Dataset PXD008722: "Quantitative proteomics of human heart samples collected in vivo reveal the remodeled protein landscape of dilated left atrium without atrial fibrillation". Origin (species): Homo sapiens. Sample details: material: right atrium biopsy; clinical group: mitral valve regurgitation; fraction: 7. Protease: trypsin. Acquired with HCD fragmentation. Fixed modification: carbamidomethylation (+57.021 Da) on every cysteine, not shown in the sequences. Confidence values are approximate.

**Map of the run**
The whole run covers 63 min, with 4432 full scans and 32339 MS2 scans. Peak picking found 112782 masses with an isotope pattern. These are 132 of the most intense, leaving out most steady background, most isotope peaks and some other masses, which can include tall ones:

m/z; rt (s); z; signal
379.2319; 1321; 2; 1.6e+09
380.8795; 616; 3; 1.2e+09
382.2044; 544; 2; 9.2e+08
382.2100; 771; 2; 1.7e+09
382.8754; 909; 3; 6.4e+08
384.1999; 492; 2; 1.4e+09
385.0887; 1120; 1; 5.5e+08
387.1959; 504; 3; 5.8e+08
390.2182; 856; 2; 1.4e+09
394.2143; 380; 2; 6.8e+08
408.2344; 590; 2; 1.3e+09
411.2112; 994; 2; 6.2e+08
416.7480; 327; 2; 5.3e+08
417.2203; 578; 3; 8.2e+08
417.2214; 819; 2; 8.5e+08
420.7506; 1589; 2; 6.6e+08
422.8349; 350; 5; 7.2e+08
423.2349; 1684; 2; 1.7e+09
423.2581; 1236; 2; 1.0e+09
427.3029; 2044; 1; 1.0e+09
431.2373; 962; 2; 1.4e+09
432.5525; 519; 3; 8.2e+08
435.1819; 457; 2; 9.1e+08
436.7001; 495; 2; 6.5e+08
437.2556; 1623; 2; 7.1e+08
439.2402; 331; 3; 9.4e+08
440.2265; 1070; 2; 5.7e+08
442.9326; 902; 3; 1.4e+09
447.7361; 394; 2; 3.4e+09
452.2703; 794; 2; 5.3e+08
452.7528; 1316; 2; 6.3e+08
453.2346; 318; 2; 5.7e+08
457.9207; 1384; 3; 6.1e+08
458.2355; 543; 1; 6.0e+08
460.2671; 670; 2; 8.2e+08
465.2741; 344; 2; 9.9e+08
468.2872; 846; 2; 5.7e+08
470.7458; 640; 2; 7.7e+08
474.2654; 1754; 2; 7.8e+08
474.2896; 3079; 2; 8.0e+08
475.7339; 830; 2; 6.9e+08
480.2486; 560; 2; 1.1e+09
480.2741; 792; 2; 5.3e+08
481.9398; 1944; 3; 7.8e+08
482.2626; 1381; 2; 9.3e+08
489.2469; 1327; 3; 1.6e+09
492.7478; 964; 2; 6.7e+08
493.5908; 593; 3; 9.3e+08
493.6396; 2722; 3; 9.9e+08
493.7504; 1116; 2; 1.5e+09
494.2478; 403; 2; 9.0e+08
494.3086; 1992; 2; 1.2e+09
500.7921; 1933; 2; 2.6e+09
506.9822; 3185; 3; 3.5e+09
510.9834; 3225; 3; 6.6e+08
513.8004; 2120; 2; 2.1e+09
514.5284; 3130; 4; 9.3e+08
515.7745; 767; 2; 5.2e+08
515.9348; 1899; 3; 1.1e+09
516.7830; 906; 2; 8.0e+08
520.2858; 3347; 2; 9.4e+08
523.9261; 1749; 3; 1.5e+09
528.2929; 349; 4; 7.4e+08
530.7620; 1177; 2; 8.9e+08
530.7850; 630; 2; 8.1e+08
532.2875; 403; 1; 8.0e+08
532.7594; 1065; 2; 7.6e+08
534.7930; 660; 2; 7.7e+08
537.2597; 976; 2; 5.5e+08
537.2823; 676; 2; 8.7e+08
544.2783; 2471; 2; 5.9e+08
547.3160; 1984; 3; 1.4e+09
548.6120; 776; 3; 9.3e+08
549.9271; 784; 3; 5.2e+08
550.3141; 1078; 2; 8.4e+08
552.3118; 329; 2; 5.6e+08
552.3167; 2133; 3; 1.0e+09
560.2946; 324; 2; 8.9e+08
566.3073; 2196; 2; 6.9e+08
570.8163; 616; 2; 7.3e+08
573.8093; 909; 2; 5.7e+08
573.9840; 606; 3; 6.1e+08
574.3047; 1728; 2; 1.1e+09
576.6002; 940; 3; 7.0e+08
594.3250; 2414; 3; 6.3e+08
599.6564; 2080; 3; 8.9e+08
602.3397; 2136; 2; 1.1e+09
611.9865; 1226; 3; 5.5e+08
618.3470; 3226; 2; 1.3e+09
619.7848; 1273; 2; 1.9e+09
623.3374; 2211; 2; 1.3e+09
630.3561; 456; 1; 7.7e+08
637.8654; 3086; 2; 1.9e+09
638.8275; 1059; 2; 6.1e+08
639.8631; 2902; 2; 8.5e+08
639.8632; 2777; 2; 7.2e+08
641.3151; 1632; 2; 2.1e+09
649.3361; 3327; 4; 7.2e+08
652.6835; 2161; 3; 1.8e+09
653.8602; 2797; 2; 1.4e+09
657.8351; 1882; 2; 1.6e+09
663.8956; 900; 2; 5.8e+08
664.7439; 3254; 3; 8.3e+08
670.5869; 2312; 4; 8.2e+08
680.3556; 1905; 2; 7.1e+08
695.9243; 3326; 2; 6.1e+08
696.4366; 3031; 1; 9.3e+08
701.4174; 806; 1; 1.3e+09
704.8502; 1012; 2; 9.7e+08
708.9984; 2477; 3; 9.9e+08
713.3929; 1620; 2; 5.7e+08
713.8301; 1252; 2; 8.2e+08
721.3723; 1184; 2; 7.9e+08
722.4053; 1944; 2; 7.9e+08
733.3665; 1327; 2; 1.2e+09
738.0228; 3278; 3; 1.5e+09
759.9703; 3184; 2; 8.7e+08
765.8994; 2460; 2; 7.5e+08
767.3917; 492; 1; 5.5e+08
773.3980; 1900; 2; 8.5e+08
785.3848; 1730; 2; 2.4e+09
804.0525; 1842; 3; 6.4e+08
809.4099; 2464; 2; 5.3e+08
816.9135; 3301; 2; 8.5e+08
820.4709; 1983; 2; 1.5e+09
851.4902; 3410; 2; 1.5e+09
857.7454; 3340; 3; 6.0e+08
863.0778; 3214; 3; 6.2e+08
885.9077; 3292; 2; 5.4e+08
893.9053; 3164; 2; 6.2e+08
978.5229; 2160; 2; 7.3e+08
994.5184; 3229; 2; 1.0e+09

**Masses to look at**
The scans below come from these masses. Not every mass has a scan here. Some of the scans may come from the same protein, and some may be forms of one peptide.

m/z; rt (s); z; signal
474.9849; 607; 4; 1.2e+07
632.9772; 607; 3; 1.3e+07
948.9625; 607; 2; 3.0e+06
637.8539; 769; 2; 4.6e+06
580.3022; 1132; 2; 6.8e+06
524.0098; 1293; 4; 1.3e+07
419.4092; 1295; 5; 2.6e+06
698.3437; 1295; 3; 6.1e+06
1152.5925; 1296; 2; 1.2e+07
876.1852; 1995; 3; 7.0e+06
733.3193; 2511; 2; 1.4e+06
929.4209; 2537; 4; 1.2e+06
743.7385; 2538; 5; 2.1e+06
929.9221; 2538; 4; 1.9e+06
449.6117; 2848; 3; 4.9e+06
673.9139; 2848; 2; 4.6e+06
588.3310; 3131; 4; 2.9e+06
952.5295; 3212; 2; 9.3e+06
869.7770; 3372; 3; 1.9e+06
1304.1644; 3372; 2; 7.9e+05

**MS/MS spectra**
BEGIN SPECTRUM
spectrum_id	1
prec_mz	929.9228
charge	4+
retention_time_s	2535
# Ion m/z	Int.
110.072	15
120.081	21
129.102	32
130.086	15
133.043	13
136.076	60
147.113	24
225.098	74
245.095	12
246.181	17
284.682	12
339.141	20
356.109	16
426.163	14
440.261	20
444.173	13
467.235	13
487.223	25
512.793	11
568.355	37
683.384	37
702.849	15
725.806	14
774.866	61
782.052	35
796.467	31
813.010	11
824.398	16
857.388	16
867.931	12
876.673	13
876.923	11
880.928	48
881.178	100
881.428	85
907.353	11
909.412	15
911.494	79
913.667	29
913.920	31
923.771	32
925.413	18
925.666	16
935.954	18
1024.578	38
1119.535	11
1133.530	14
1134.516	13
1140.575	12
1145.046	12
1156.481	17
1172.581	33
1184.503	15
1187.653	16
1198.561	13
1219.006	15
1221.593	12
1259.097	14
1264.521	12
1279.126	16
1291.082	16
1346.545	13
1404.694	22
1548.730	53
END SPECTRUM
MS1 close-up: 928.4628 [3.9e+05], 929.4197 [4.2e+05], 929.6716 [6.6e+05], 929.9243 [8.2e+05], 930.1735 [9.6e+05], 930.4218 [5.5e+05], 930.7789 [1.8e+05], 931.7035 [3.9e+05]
Identified fragments: 147.113 = y1 +K, 246.181 = y2 +V, 440.261 = y4 +GH, 568.355 = y5 +K, 284.682 = y5^2, 683.384 = y6 +D, 796.467 = y7 +I, 911.494 = y8 +D, 1024.578 = y9 +L, 512.793 = y9^2, 1404.694 = y12 +GCY, 702.849 = y12^2, 935.954 = y16^2, 1133.530 = y19^2 +FTM[Oxidation], 1291.082 = y22^2 +GEE, 225.098 = b2 +SH, 339.141 = b3 +N, 467.235 = b4 +K, 857.388 = b7 +QFD, 1184.503 = b20^2, 1264.521 = b21^2 +C, 129.102 = y1-H2O, 130.086 = y1-NH3, 1259.097 = y22-CH4SO^2, 110.072 = imm H, 120.081 = imm F, 133.043 = imm C(cam), 136.076 = imm Y
Call: SHNKQFDNYGEEFTM[Oxidation]HDTIGCYLDIDKGHVK selected as M+2 [0.98]

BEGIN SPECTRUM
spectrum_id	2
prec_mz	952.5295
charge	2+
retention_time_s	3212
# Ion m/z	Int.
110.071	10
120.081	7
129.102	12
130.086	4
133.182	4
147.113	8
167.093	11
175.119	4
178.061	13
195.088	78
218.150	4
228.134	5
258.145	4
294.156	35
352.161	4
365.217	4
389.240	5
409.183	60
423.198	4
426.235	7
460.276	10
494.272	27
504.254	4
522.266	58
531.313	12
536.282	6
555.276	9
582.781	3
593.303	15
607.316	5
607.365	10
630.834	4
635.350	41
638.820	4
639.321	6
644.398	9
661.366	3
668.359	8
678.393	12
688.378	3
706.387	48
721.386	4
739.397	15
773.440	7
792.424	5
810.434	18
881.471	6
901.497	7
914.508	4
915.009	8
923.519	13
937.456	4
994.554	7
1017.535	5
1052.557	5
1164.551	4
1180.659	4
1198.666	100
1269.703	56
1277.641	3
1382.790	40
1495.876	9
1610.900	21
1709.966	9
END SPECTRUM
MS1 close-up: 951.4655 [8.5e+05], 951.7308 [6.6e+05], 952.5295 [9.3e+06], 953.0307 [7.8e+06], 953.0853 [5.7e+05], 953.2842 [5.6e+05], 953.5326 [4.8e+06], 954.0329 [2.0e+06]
Identified fragments: 147.113 = y1 +K, 389.240 = y3 +LE, 460.276 = y4 +A, 531.313 = y5 +A, 644.398 = y6 +L, 773.440 = y7 +E, 901.497 = y8 +Q, 1198.666 = y11 +PTV, 1269.703 = y12 +A, 1382.790 = y13 +L, 1495.876 = y14 +I, 1610.900 = y15 +D, 1709.966 = y16 +V, 195.088 = b2 +GH, 294.156 = b3 +V, 409.183 = b4 +D, 522.266 = b5 +I, 635.350 = b6 +L, 706.387 = b7 +A, 630.834 = b12^2, 129.102 = y1-H2O, 130.086 = y1-NH3, 258.145 = y2-H2O, 1180.659 = y11-H2O, 915.009 = y17-H2O^2, 504.254 = b5-H2O, 688.378 = b7-H2O, 167.093 = a2, 494.272 = a5, 678.393 = a7, 228.134 = internal VQ, 352.161 = internal HVD, 426.235 = internal PTVQ, 555.276 = internal PTVQE, 668.359 = internal PTVQEL, 110.071 = imm H
Call: GHVDILAPTVQELAALEK [0.99]

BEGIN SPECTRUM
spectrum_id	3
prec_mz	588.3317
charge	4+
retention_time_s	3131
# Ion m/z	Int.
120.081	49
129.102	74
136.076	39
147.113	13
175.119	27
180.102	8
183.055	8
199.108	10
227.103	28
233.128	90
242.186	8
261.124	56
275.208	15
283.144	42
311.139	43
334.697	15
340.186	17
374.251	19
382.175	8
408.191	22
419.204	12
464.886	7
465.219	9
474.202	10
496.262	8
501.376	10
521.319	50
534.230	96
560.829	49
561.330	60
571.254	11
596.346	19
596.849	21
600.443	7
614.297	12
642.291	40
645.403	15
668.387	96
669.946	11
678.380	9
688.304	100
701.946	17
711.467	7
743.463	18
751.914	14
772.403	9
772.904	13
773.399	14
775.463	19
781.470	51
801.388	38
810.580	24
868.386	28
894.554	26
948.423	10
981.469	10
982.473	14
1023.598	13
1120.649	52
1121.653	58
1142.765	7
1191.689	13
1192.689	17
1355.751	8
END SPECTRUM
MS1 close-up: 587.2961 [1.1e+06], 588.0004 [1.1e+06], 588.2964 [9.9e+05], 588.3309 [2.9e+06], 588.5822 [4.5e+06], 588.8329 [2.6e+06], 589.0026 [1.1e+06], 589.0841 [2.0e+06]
Identified fragments: 147.113 = y1 +K, 275.208 = y2 +K, 501.376 = y4 +LL, 600.443 = y5 +V, 810.580 = y7 +PL, 1142.765 = y10 +GFK, 645.403 = y11^2 +M[Oxidation], 701.946 = y12^2 +L, 775.463 = y13^2 +M[Oxidation], 419.204 = b3 +RFD, 534.230 = b4 +D, 688.304 = b6 +PG, 801.388 = b7 +L, 948.423 = b8 +M[Oxidation], 129.102 = y1-H2O, 669.946 = y12-CH4SO^2, 743.463 = y13-CH4SO^2, 773.399 = a7, 465.219 = internal LM[Oxidation]GF, 120.081 = imm F
Call: RFDDPGLM[Oxidation]LM[Oxidation]GFKPLVLLKK [0.99]

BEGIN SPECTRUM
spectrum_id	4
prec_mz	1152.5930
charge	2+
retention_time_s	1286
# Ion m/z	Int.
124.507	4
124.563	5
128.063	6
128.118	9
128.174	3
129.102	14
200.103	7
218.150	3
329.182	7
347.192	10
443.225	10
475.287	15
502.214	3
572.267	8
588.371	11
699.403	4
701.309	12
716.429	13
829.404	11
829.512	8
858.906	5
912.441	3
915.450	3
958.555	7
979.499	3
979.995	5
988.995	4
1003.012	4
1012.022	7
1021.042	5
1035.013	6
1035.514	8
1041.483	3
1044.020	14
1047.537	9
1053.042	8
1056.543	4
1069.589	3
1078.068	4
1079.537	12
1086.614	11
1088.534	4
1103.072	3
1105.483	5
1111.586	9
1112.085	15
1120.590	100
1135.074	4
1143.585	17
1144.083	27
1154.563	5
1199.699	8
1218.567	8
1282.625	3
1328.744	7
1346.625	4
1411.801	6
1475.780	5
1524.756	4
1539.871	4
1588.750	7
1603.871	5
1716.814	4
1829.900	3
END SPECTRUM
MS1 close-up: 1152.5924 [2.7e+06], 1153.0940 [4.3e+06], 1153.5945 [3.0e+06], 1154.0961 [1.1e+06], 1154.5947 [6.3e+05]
Identified fragments: no assignments
Call: no peptide assigned

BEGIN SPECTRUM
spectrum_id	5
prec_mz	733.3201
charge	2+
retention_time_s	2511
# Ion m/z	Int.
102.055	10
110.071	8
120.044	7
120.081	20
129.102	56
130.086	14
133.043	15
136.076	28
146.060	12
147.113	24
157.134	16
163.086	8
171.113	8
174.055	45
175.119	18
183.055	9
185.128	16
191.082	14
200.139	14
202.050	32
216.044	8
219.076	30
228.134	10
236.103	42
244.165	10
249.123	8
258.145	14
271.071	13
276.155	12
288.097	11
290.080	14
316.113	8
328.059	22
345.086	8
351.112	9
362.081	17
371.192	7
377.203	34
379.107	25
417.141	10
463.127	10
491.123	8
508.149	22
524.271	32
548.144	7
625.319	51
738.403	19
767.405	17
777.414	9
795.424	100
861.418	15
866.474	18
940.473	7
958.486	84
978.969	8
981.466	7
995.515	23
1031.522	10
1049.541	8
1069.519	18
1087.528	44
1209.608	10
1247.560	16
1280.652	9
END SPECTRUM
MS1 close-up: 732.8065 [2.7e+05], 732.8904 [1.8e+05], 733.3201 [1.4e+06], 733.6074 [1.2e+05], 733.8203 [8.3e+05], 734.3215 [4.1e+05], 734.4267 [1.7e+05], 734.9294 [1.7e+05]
Identified fragments: 147.113 = y1 +K, 276.155 = y2 +E, 377.203 = y3 +T, 524.271 = y4 +F, 625.319 = y5 +T, 738.403 = y6 +L, 795.424 = y7 +G, 958.486 = y8 +Y, 1087.528 = y9 +E, 1247.560 = y10 +C, 379.107 = b2 +W[Dioxidation]C, 508.149 = b3 +E, 129.102 = y1-H2O, 130.086 = y1-NH3, 258.145 = y2-H2O, 777.414 = y7-H2O, 940.473 = y8-H2O, 1069.519 = y9-H2O, 191.082 = a1, 351.112 = a2, 171.113 = internal GL, 249.123 = internal TF, 290.080 = internal CE, 102.055 = imm E, 120.081 = imm F, 133.043 = imm C(cam), 136.076 = imm Y
Call: W[Dioxidation]CEYGLTFTEK [0.90]

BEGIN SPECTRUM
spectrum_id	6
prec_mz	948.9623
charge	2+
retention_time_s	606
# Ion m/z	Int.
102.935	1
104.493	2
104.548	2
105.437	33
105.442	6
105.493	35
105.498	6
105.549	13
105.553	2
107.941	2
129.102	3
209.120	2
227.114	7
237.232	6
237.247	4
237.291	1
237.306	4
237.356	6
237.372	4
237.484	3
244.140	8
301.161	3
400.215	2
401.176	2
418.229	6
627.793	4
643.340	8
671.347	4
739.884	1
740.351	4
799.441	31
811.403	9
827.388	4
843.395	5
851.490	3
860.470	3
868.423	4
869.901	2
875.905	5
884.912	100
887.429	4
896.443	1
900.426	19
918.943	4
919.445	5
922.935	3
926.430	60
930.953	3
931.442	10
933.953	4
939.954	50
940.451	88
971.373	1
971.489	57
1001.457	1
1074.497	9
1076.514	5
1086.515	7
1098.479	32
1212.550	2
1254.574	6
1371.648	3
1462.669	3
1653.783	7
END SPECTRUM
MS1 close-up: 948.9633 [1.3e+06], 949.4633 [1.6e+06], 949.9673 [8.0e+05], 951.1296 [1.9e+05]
Identified fragments: 418.229 = y4, 643.340 = y6 +PQ, 799.441 = y7 +R, 971.489 = y9 +GD, 1086.515 = y10 +D, 1371.648 = y13 +GVE, 1653.783 = y16 +GPQ, 827.388 = y16^2, 244.140 = b2 +SR, 301.161 = b3 +G, 811.403 = b8, 926.430 = b9 +D, 1098.479 = b11 +GD, 1254.574 = b12 +R, 627.793 = b12^2, 740.351 = b14^2 +PQ, 875.905 = b17^2 +PSS, 129.102 = y1-H2O, 400.215 = y4-H2O, 227.114 = b2-NH3, 1462.669 = b14-NH3, 939.954 = parent-H2O^2, 940.451 = parent-NH3^2
Call: SRGPQGVEDGDRPQPSSK [0.99]

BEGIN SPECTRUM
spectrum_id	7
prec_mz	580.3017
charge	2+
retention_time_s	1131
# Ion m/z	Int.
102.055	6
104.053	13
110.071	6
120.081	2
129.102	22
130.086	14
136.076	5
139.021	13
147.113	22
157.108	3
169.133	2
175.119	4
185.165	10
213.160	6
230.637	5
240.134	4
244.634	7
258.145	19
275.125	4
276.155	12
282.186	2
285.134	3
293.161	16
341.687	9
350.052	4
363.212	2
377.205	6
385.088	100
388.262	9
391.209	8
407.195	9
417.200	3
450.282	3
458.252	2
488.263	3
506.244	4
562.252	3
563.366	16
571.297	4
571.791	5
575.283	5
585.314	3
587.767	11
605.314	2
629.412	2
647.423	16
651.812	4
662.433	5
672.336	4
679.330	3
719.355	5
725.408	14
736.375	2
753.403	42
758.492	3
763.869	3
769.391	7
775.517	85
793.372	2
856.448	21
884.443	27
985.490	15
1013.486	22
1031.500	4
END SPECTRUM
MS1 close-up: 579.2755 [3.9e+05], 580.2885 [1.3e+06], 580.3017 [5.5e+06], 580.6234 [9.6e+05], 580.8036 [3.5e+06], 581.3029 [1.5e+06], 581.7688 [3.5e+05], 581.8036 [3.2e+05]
Identified fragments: 147.113 = y1 +K, 276.155 = y2 +E, 407.195 = y3 +M, 575.283 = y5 +PA, 672.336 = y6 +P, 769.391 = y7 +P, 391.209 = b3 +RFS, 488.263 = b4 +P, 585.314 = b5 +P, 293.161 = b5^2, 341.687 = b6^2 +P, 753.403 = b7 +A, 377.205 = b7^2, 884.443 = b8 +M, 1013.486 = b9 +E, 129.102 = y1-H2O, 130.086 = y1-NH3, 258.145 = y2-H2O, 736.375 = b7-NH3, 363.212 = a3, 725.408 = a7, 856.448 = a8, 985.490 = a9, 571.297 = parent-H2O^2, 571.791 = parent-NH3^2, 102.055 = imm E, 104.053 = imm M, 120.081 = imm F
Call: RFSPPPAMEK [0.99]

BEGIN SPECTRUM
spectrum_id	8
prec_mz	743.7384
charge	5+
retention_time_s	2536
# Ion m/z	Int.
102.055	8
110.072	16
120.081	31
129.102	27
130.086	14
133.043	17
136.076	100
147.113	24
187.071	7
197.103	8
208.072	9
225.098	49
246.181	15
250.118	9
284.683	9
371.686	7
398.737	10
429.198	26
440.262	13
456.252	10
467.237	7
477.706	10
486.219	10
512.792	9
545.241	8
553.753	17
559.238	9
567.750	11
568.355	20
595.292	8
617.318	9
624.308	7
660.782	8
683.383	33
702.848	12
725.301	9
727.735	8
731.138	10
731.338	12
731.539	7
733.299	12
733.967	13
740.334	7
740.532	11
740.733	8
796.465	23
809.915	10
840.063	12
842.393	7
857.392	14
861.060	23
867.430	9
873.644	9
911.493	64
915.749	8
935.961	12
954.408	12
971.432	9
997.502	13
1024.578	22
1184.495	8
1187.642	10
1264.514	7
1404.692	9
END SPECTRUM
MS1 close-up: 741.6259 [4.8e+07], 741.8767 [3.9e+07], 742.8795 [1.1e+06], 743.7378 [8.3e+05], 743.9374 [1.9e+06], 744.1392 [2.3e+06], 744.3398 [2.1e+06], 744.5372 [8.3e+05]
Identified fragments: 147.113 = y1 +K, 246.181 = y2 +V, 440.262 = y4 +GH, 568.355 = y5 +K, 284.683 = y5^2, 683.383 = y6 +D, 796.465 = y7 +I, 398.737 = y7^2, 911.493 = y8 +D, 456.252 = y8^2, 1024.578 = y9 +L, 512.792 = y9^2, 1187.642 = y10 +Y, 1404.692 = y12 +GC, 702.848 = y12^2, 809.915 = y14^2 +TI, 867.430 = y15^2 +D, 935.961 = y16^2 +H, 624.308 = y16^3, 861.060 = y22^3, 225.098 = b2 +SH, 467.237 = b4 +NK, 595.292 = b5 +Q, 371.686 = b6^2 +F, 857.392 = b7 +D, 429.198 = b7^2, 971.432 = b8 +N, 486.219 = b8^2, 567.750 = b9^2 +Y, 660.782 = b11^2 +GE, 725.301 = b12^2 +E, 733.299 = b18^3, 1184.495 = b20^2 +IG, 1264.514 = b21^2 +C, 129.102 = y1-H2O, 130.086 = y1-NH3, 954.408 = b8-NH3, 477.706 = b8-NH3^2, 559.238 = b9-NH3^2, 197.103 = a2, 740.334 = parent-NH3^5, 187.071 = internal GE, 102.055 = imm E, 110.072 = imm H, 120.081 = imm F, 133.043 = imm C(cam), 136.076 = imm Y, 740.532 = parent-NH3^5 M+1, 740.733 = parent-NH3^5 M+2
Call: SHNKQFDNYGEEFTM[Oxidation]HDTIGCYLDIDKGHVK [0.99]

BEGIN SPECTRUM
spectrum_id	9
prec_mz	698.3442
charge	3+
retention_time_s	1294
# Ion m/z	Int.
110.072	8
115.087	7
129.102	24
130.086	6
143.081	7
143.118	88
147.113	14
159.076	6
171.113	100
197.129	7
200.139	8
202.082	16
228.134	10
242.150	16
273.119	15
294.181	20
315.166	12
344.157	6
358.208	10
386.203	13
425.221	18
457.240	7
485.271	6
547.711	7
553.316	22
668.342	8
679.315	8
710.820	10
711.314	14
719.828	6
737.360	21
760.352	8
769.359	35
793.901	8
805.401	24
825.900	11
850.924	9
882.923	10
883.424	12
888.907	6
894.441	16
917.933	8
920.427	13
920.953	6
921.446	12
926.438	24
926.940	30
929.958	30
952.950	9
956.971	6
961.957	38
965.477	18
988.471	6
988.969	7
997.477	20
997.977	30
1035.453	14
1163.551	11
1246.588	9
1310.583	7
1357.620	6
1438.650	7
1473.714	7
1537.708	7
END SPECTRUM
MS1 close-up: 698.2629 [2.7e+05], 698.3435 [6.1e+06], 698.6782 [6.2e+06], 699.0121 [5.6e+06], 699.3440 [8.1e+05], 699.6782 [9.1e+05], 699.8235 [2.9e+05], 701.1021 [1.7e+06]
Identified fragments: 147.113 = y1 +K, 294.181 = y2 +F, 425.221 = y3 +M, 553.316 = y4 +K, 668.342 = y5 +D, 805.401 = y6 +H, 920.427 = y7 +D, 1035.453 = y8 +D, 1163.551 = y9 +K, 1310.583 = y10 +M[Oxidation], 1438.650 = y11 +Q, 719.828 = y11^2, 1537.708 = y12 +V, 769.359 = y12^2, 825.900 = y13^2 +I, 882.923 = y14^2 +N, 926.438 = y15^2 +S, 961.957 = y16^2 +A, 997.477 = y17^2 +A, 171.113 = b2 +VA, 242.150 = b3 +A, 129.102 = y1-H2O, 130.086 = y1-NH3, 1246.588 = y10-CH4SO, 710.820 = y11-H2O^2, 711.314 = y11-NH3^2, 1473.714 = y12-CH4SO, 737.360 = y12-CH4SO^2, 760.352 = y12-H2O^2, 793.901 = y13-CH4SO^2, 850.924 = y14-CH4SO^2, 894.441 = y15-CH4SO^2, 917.933 = y15-NH3^2, 929.958 = y16-CH4SO^2, 952.950 = y16-H2O^2, 965.477 = y17-CH4SO^2, 988.471 = y17-H2O^2, 988.969 = y17-NH3^2, 143.118 = a2, 115.087 = internal AA-CO, 143.081 = internal AA, 159.076 = internal AS, 200.139 = internal NI-CO, 202.082 = internal SN, 228.134 = internal NI, 273.119 = internal ASN, 315.166 = internal SNI, 344.157 = internal AASN, 386.203 = internal ASNI, 110.072 = imm H, 883.424 = y14^2 M+1, 926.940 = y15^2 M+1, 997.977 = y17^2 M+1
Call: VAASNIVQM[Oxidation]KDDHDKMFK [0.99]

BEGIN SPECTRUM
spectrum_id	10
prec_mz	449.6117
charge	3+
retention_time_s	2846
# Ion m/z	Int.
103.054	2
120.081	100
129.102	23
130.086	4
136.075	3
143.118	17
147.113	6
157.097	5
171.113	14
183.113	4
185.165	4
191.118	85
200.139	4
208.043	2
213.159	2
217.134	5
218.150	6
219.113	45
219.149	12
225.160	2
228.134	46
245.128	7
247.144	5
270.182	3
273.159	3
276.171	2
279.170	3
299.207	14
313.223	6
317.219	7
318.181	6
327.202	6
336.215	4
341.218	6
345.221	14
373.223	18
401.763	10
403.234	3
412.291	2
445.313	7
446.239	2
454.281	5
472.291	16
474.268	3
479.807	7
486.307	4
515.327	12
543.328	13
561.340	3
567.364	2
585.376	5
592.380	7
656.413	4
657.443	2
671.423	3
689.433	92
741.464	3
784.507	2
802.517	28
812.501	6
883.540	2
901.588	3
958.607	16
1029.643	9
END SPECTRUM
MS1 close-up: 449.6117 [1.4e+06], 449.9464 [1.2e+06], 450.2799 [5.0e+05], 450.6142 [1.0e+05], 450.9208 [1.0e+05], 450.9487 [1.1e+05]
Identified fragments: 147.113 = y1 +K, 218.150 = y2 +A, 317.219 = y3 +V, 445.313 = y4 +K, 592.380 = y5 +F, 689.433 = y6 +P, 345.221 = y6^2, 802.517 = y7 +L, 401.763 = y7^2, 901.588 = y8 +V, 958.607 = y9 +G, 479.807 = y9^2, 1029.643 = y10 +A, 515.327 = y10^2, 219.113 = b2 +AF, 318.181 = b3 +V, 446.239 = b5 +AG, 129.102 = y1-H2O, 130.086 = y1-NH3, 200.139 = y2-H2O, 299.207 = y3-H2O, 191.118 = a2, 143.118 = internal VA-CO, 157.097 = internal GV, 171.113 = internal VA, 185.165 = internal VL-CO, 213.159 = internal VL, 217.134 = internal PF-CO, 219.149 = internal FV-CO, 228.134 = internal VAG, 245.128 = internal PF, 247.144 = internal FV, 270.182 = internal GVL, 276.171 = internal FK, 327.202 = internal VAGV, 341.218 = internal AGVL, 373.223 = internal PFK, 472.291 = internal PFKV, 486.307 = internal LPFK, 543.328 = internal PFKVA, 120.081 = imm F
Call: AFVAGVLPFKVAK [0.99]

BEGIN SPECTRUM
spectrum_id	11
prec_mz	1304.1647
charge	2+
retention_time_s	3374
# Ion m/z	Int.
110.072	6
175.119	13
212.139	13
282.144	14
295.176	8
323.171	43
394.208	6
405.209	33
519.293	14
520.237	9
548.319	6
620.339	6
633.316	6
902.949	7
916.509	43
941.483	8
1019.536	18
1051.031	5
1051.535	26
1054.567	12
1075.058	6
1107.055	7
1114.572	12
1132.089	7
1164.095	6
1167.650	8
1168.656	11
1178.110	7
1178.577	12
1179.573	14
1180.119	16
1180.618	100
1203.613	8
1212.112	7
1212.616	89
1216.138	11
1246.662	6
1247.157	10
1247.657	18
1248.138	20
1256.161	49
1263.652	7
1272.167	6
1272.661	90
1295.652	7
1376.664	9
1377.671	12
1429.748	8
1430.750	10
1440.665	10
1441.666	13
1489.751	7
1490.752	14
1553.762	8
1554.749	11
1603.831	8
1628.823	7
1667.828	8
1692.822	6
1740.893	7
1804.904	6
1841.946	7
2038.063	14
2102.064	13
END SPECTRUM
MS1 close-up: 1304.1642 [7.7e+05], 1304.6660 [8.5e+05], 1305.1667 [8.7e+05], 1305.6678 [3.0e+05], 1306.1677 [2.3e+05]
Identified fragments: 175.119 = y1 +R, 405.209 = y3 +TE, 520.237 = y4 +D, 633.316 = y5 +L, 916.509 = y8 +GLL, 1178.577 = y10 +M[Oxidation]D, 1440.665 = y12 +FD, 1553.762 = y13 +I, 1051.031 = y18^2, 1212.112 = y21^2 +PPQ, 282.144 = b3 +[Acetyl]-AAP, 941.483 = b9, 1054.567 = b10 +L, 1167.650 = b11 +I, 1429.748 = b13 +FD, 1114.572 = y10-CH4SO, 1376.664 = y12-CH4SO, 1489.751 = y13-CH4SO, 1180.119 = y21-CH4SO^2, 1203.613 = y21-NH3^2, 1272.167 = parent-CH4SO^2, 1295.652 = parent-NH3^2, 323.171 = internal PPQ, 394.208 = internal APPQ, 519.293 = internal PPQPV, 548.319 = internal PVTHL, 620.339 = internal PPQPVT, 110.072 = imm H, 1168.656 = b11 M+1, 1179.573 = y10 M+1, 1377.671 = y12-CH4SO M+1, 1430.750 = b13 M+1, 1441.666 = y12 M+1
Call: [Acetyl]-AAPPQPVTHLIFDM[Oxidation]DGLLLDTER [0.99]

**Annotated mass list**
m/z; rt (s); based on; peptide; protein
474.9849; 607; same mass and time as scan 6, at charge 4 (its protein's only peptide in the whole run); SRGPQGVEDGDRPQPSSK; MMAB (rests on one peptide)
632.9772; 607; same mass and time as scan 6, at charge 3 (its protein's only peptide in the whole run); SRGPQGVEDGDRPQPSSK; MMAB (rests on one peptide)
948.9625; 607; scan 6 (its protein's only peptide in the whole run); SRGPQGVEDGDRPQPSSK; MMAB (rests on one peptide)
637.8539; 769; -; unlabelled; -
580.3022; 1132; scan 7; RFSPPPAMEK; PUDP
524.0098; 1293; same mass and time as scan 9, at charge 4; VAASNIVQM[Oxidation]KDDHDKMFK; PSMB2
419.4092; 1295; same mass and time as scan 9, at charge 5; VAASNIVQM[Oxidation]KDDHDKMFK; PSMB2
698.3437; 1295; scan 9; VAASNIVQM[Oxidation]KDDHDKMFK; PSMB2
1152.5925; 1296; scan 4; unlabelled; -
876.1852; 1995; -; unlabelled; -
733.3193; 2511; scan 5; W[Dioxidation]CEYGLTFTEK; VDAC2
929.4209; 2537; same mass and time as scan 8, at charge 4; SHNKQFDNYGEEFTM[Oxidation]HDTIGCYLDIDKGHVK; DDX1
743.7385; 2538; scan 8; SHNKQFDNYGEEFTM[Oxidation]HDTIGCYLDIDKGHVK; DDX1
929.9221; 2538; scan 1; SHNKQFDNYGEEFTM[Oxidation]HDTIGCYLDIDKGHVK selected as M+2; DDX1
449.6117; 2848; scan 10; AFVAGVLPFKVAK; RTCA
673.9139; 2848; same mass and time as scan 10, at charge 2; AFVAGVLPFKVAK; RTCA
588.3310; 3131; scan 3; RFDDPGLM[Oxidation]LM[Oxidation]GFKPLVLLKK; XRCC6
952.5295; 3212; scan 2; GHVDILAPTVQELAALEK; DDX1
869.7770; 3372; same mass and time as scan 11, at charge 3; [Acetyl]-AAPPQPVTHLIFDM[Oxidation]DGLLLDTER; PUDP
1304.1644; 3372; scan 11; [Acetyl]-AAPPQPVTHLIFDM[Oxidation]DGLLLDTER; PUDP

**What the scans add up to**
- Scans 1, 2 and 8: 2 peptides of ATP-dependent RNA helicase DDX1 (DDX1, Q92499). These scans cover residues 174-204 and 703-720 of its 740 residues.
- Scans 7 and 11: 2 peptides of Pseudouridine-5'-phosphatase (PUDP, Q08623). These scans cover residues 2-24 and 161-170 of its 228 residues.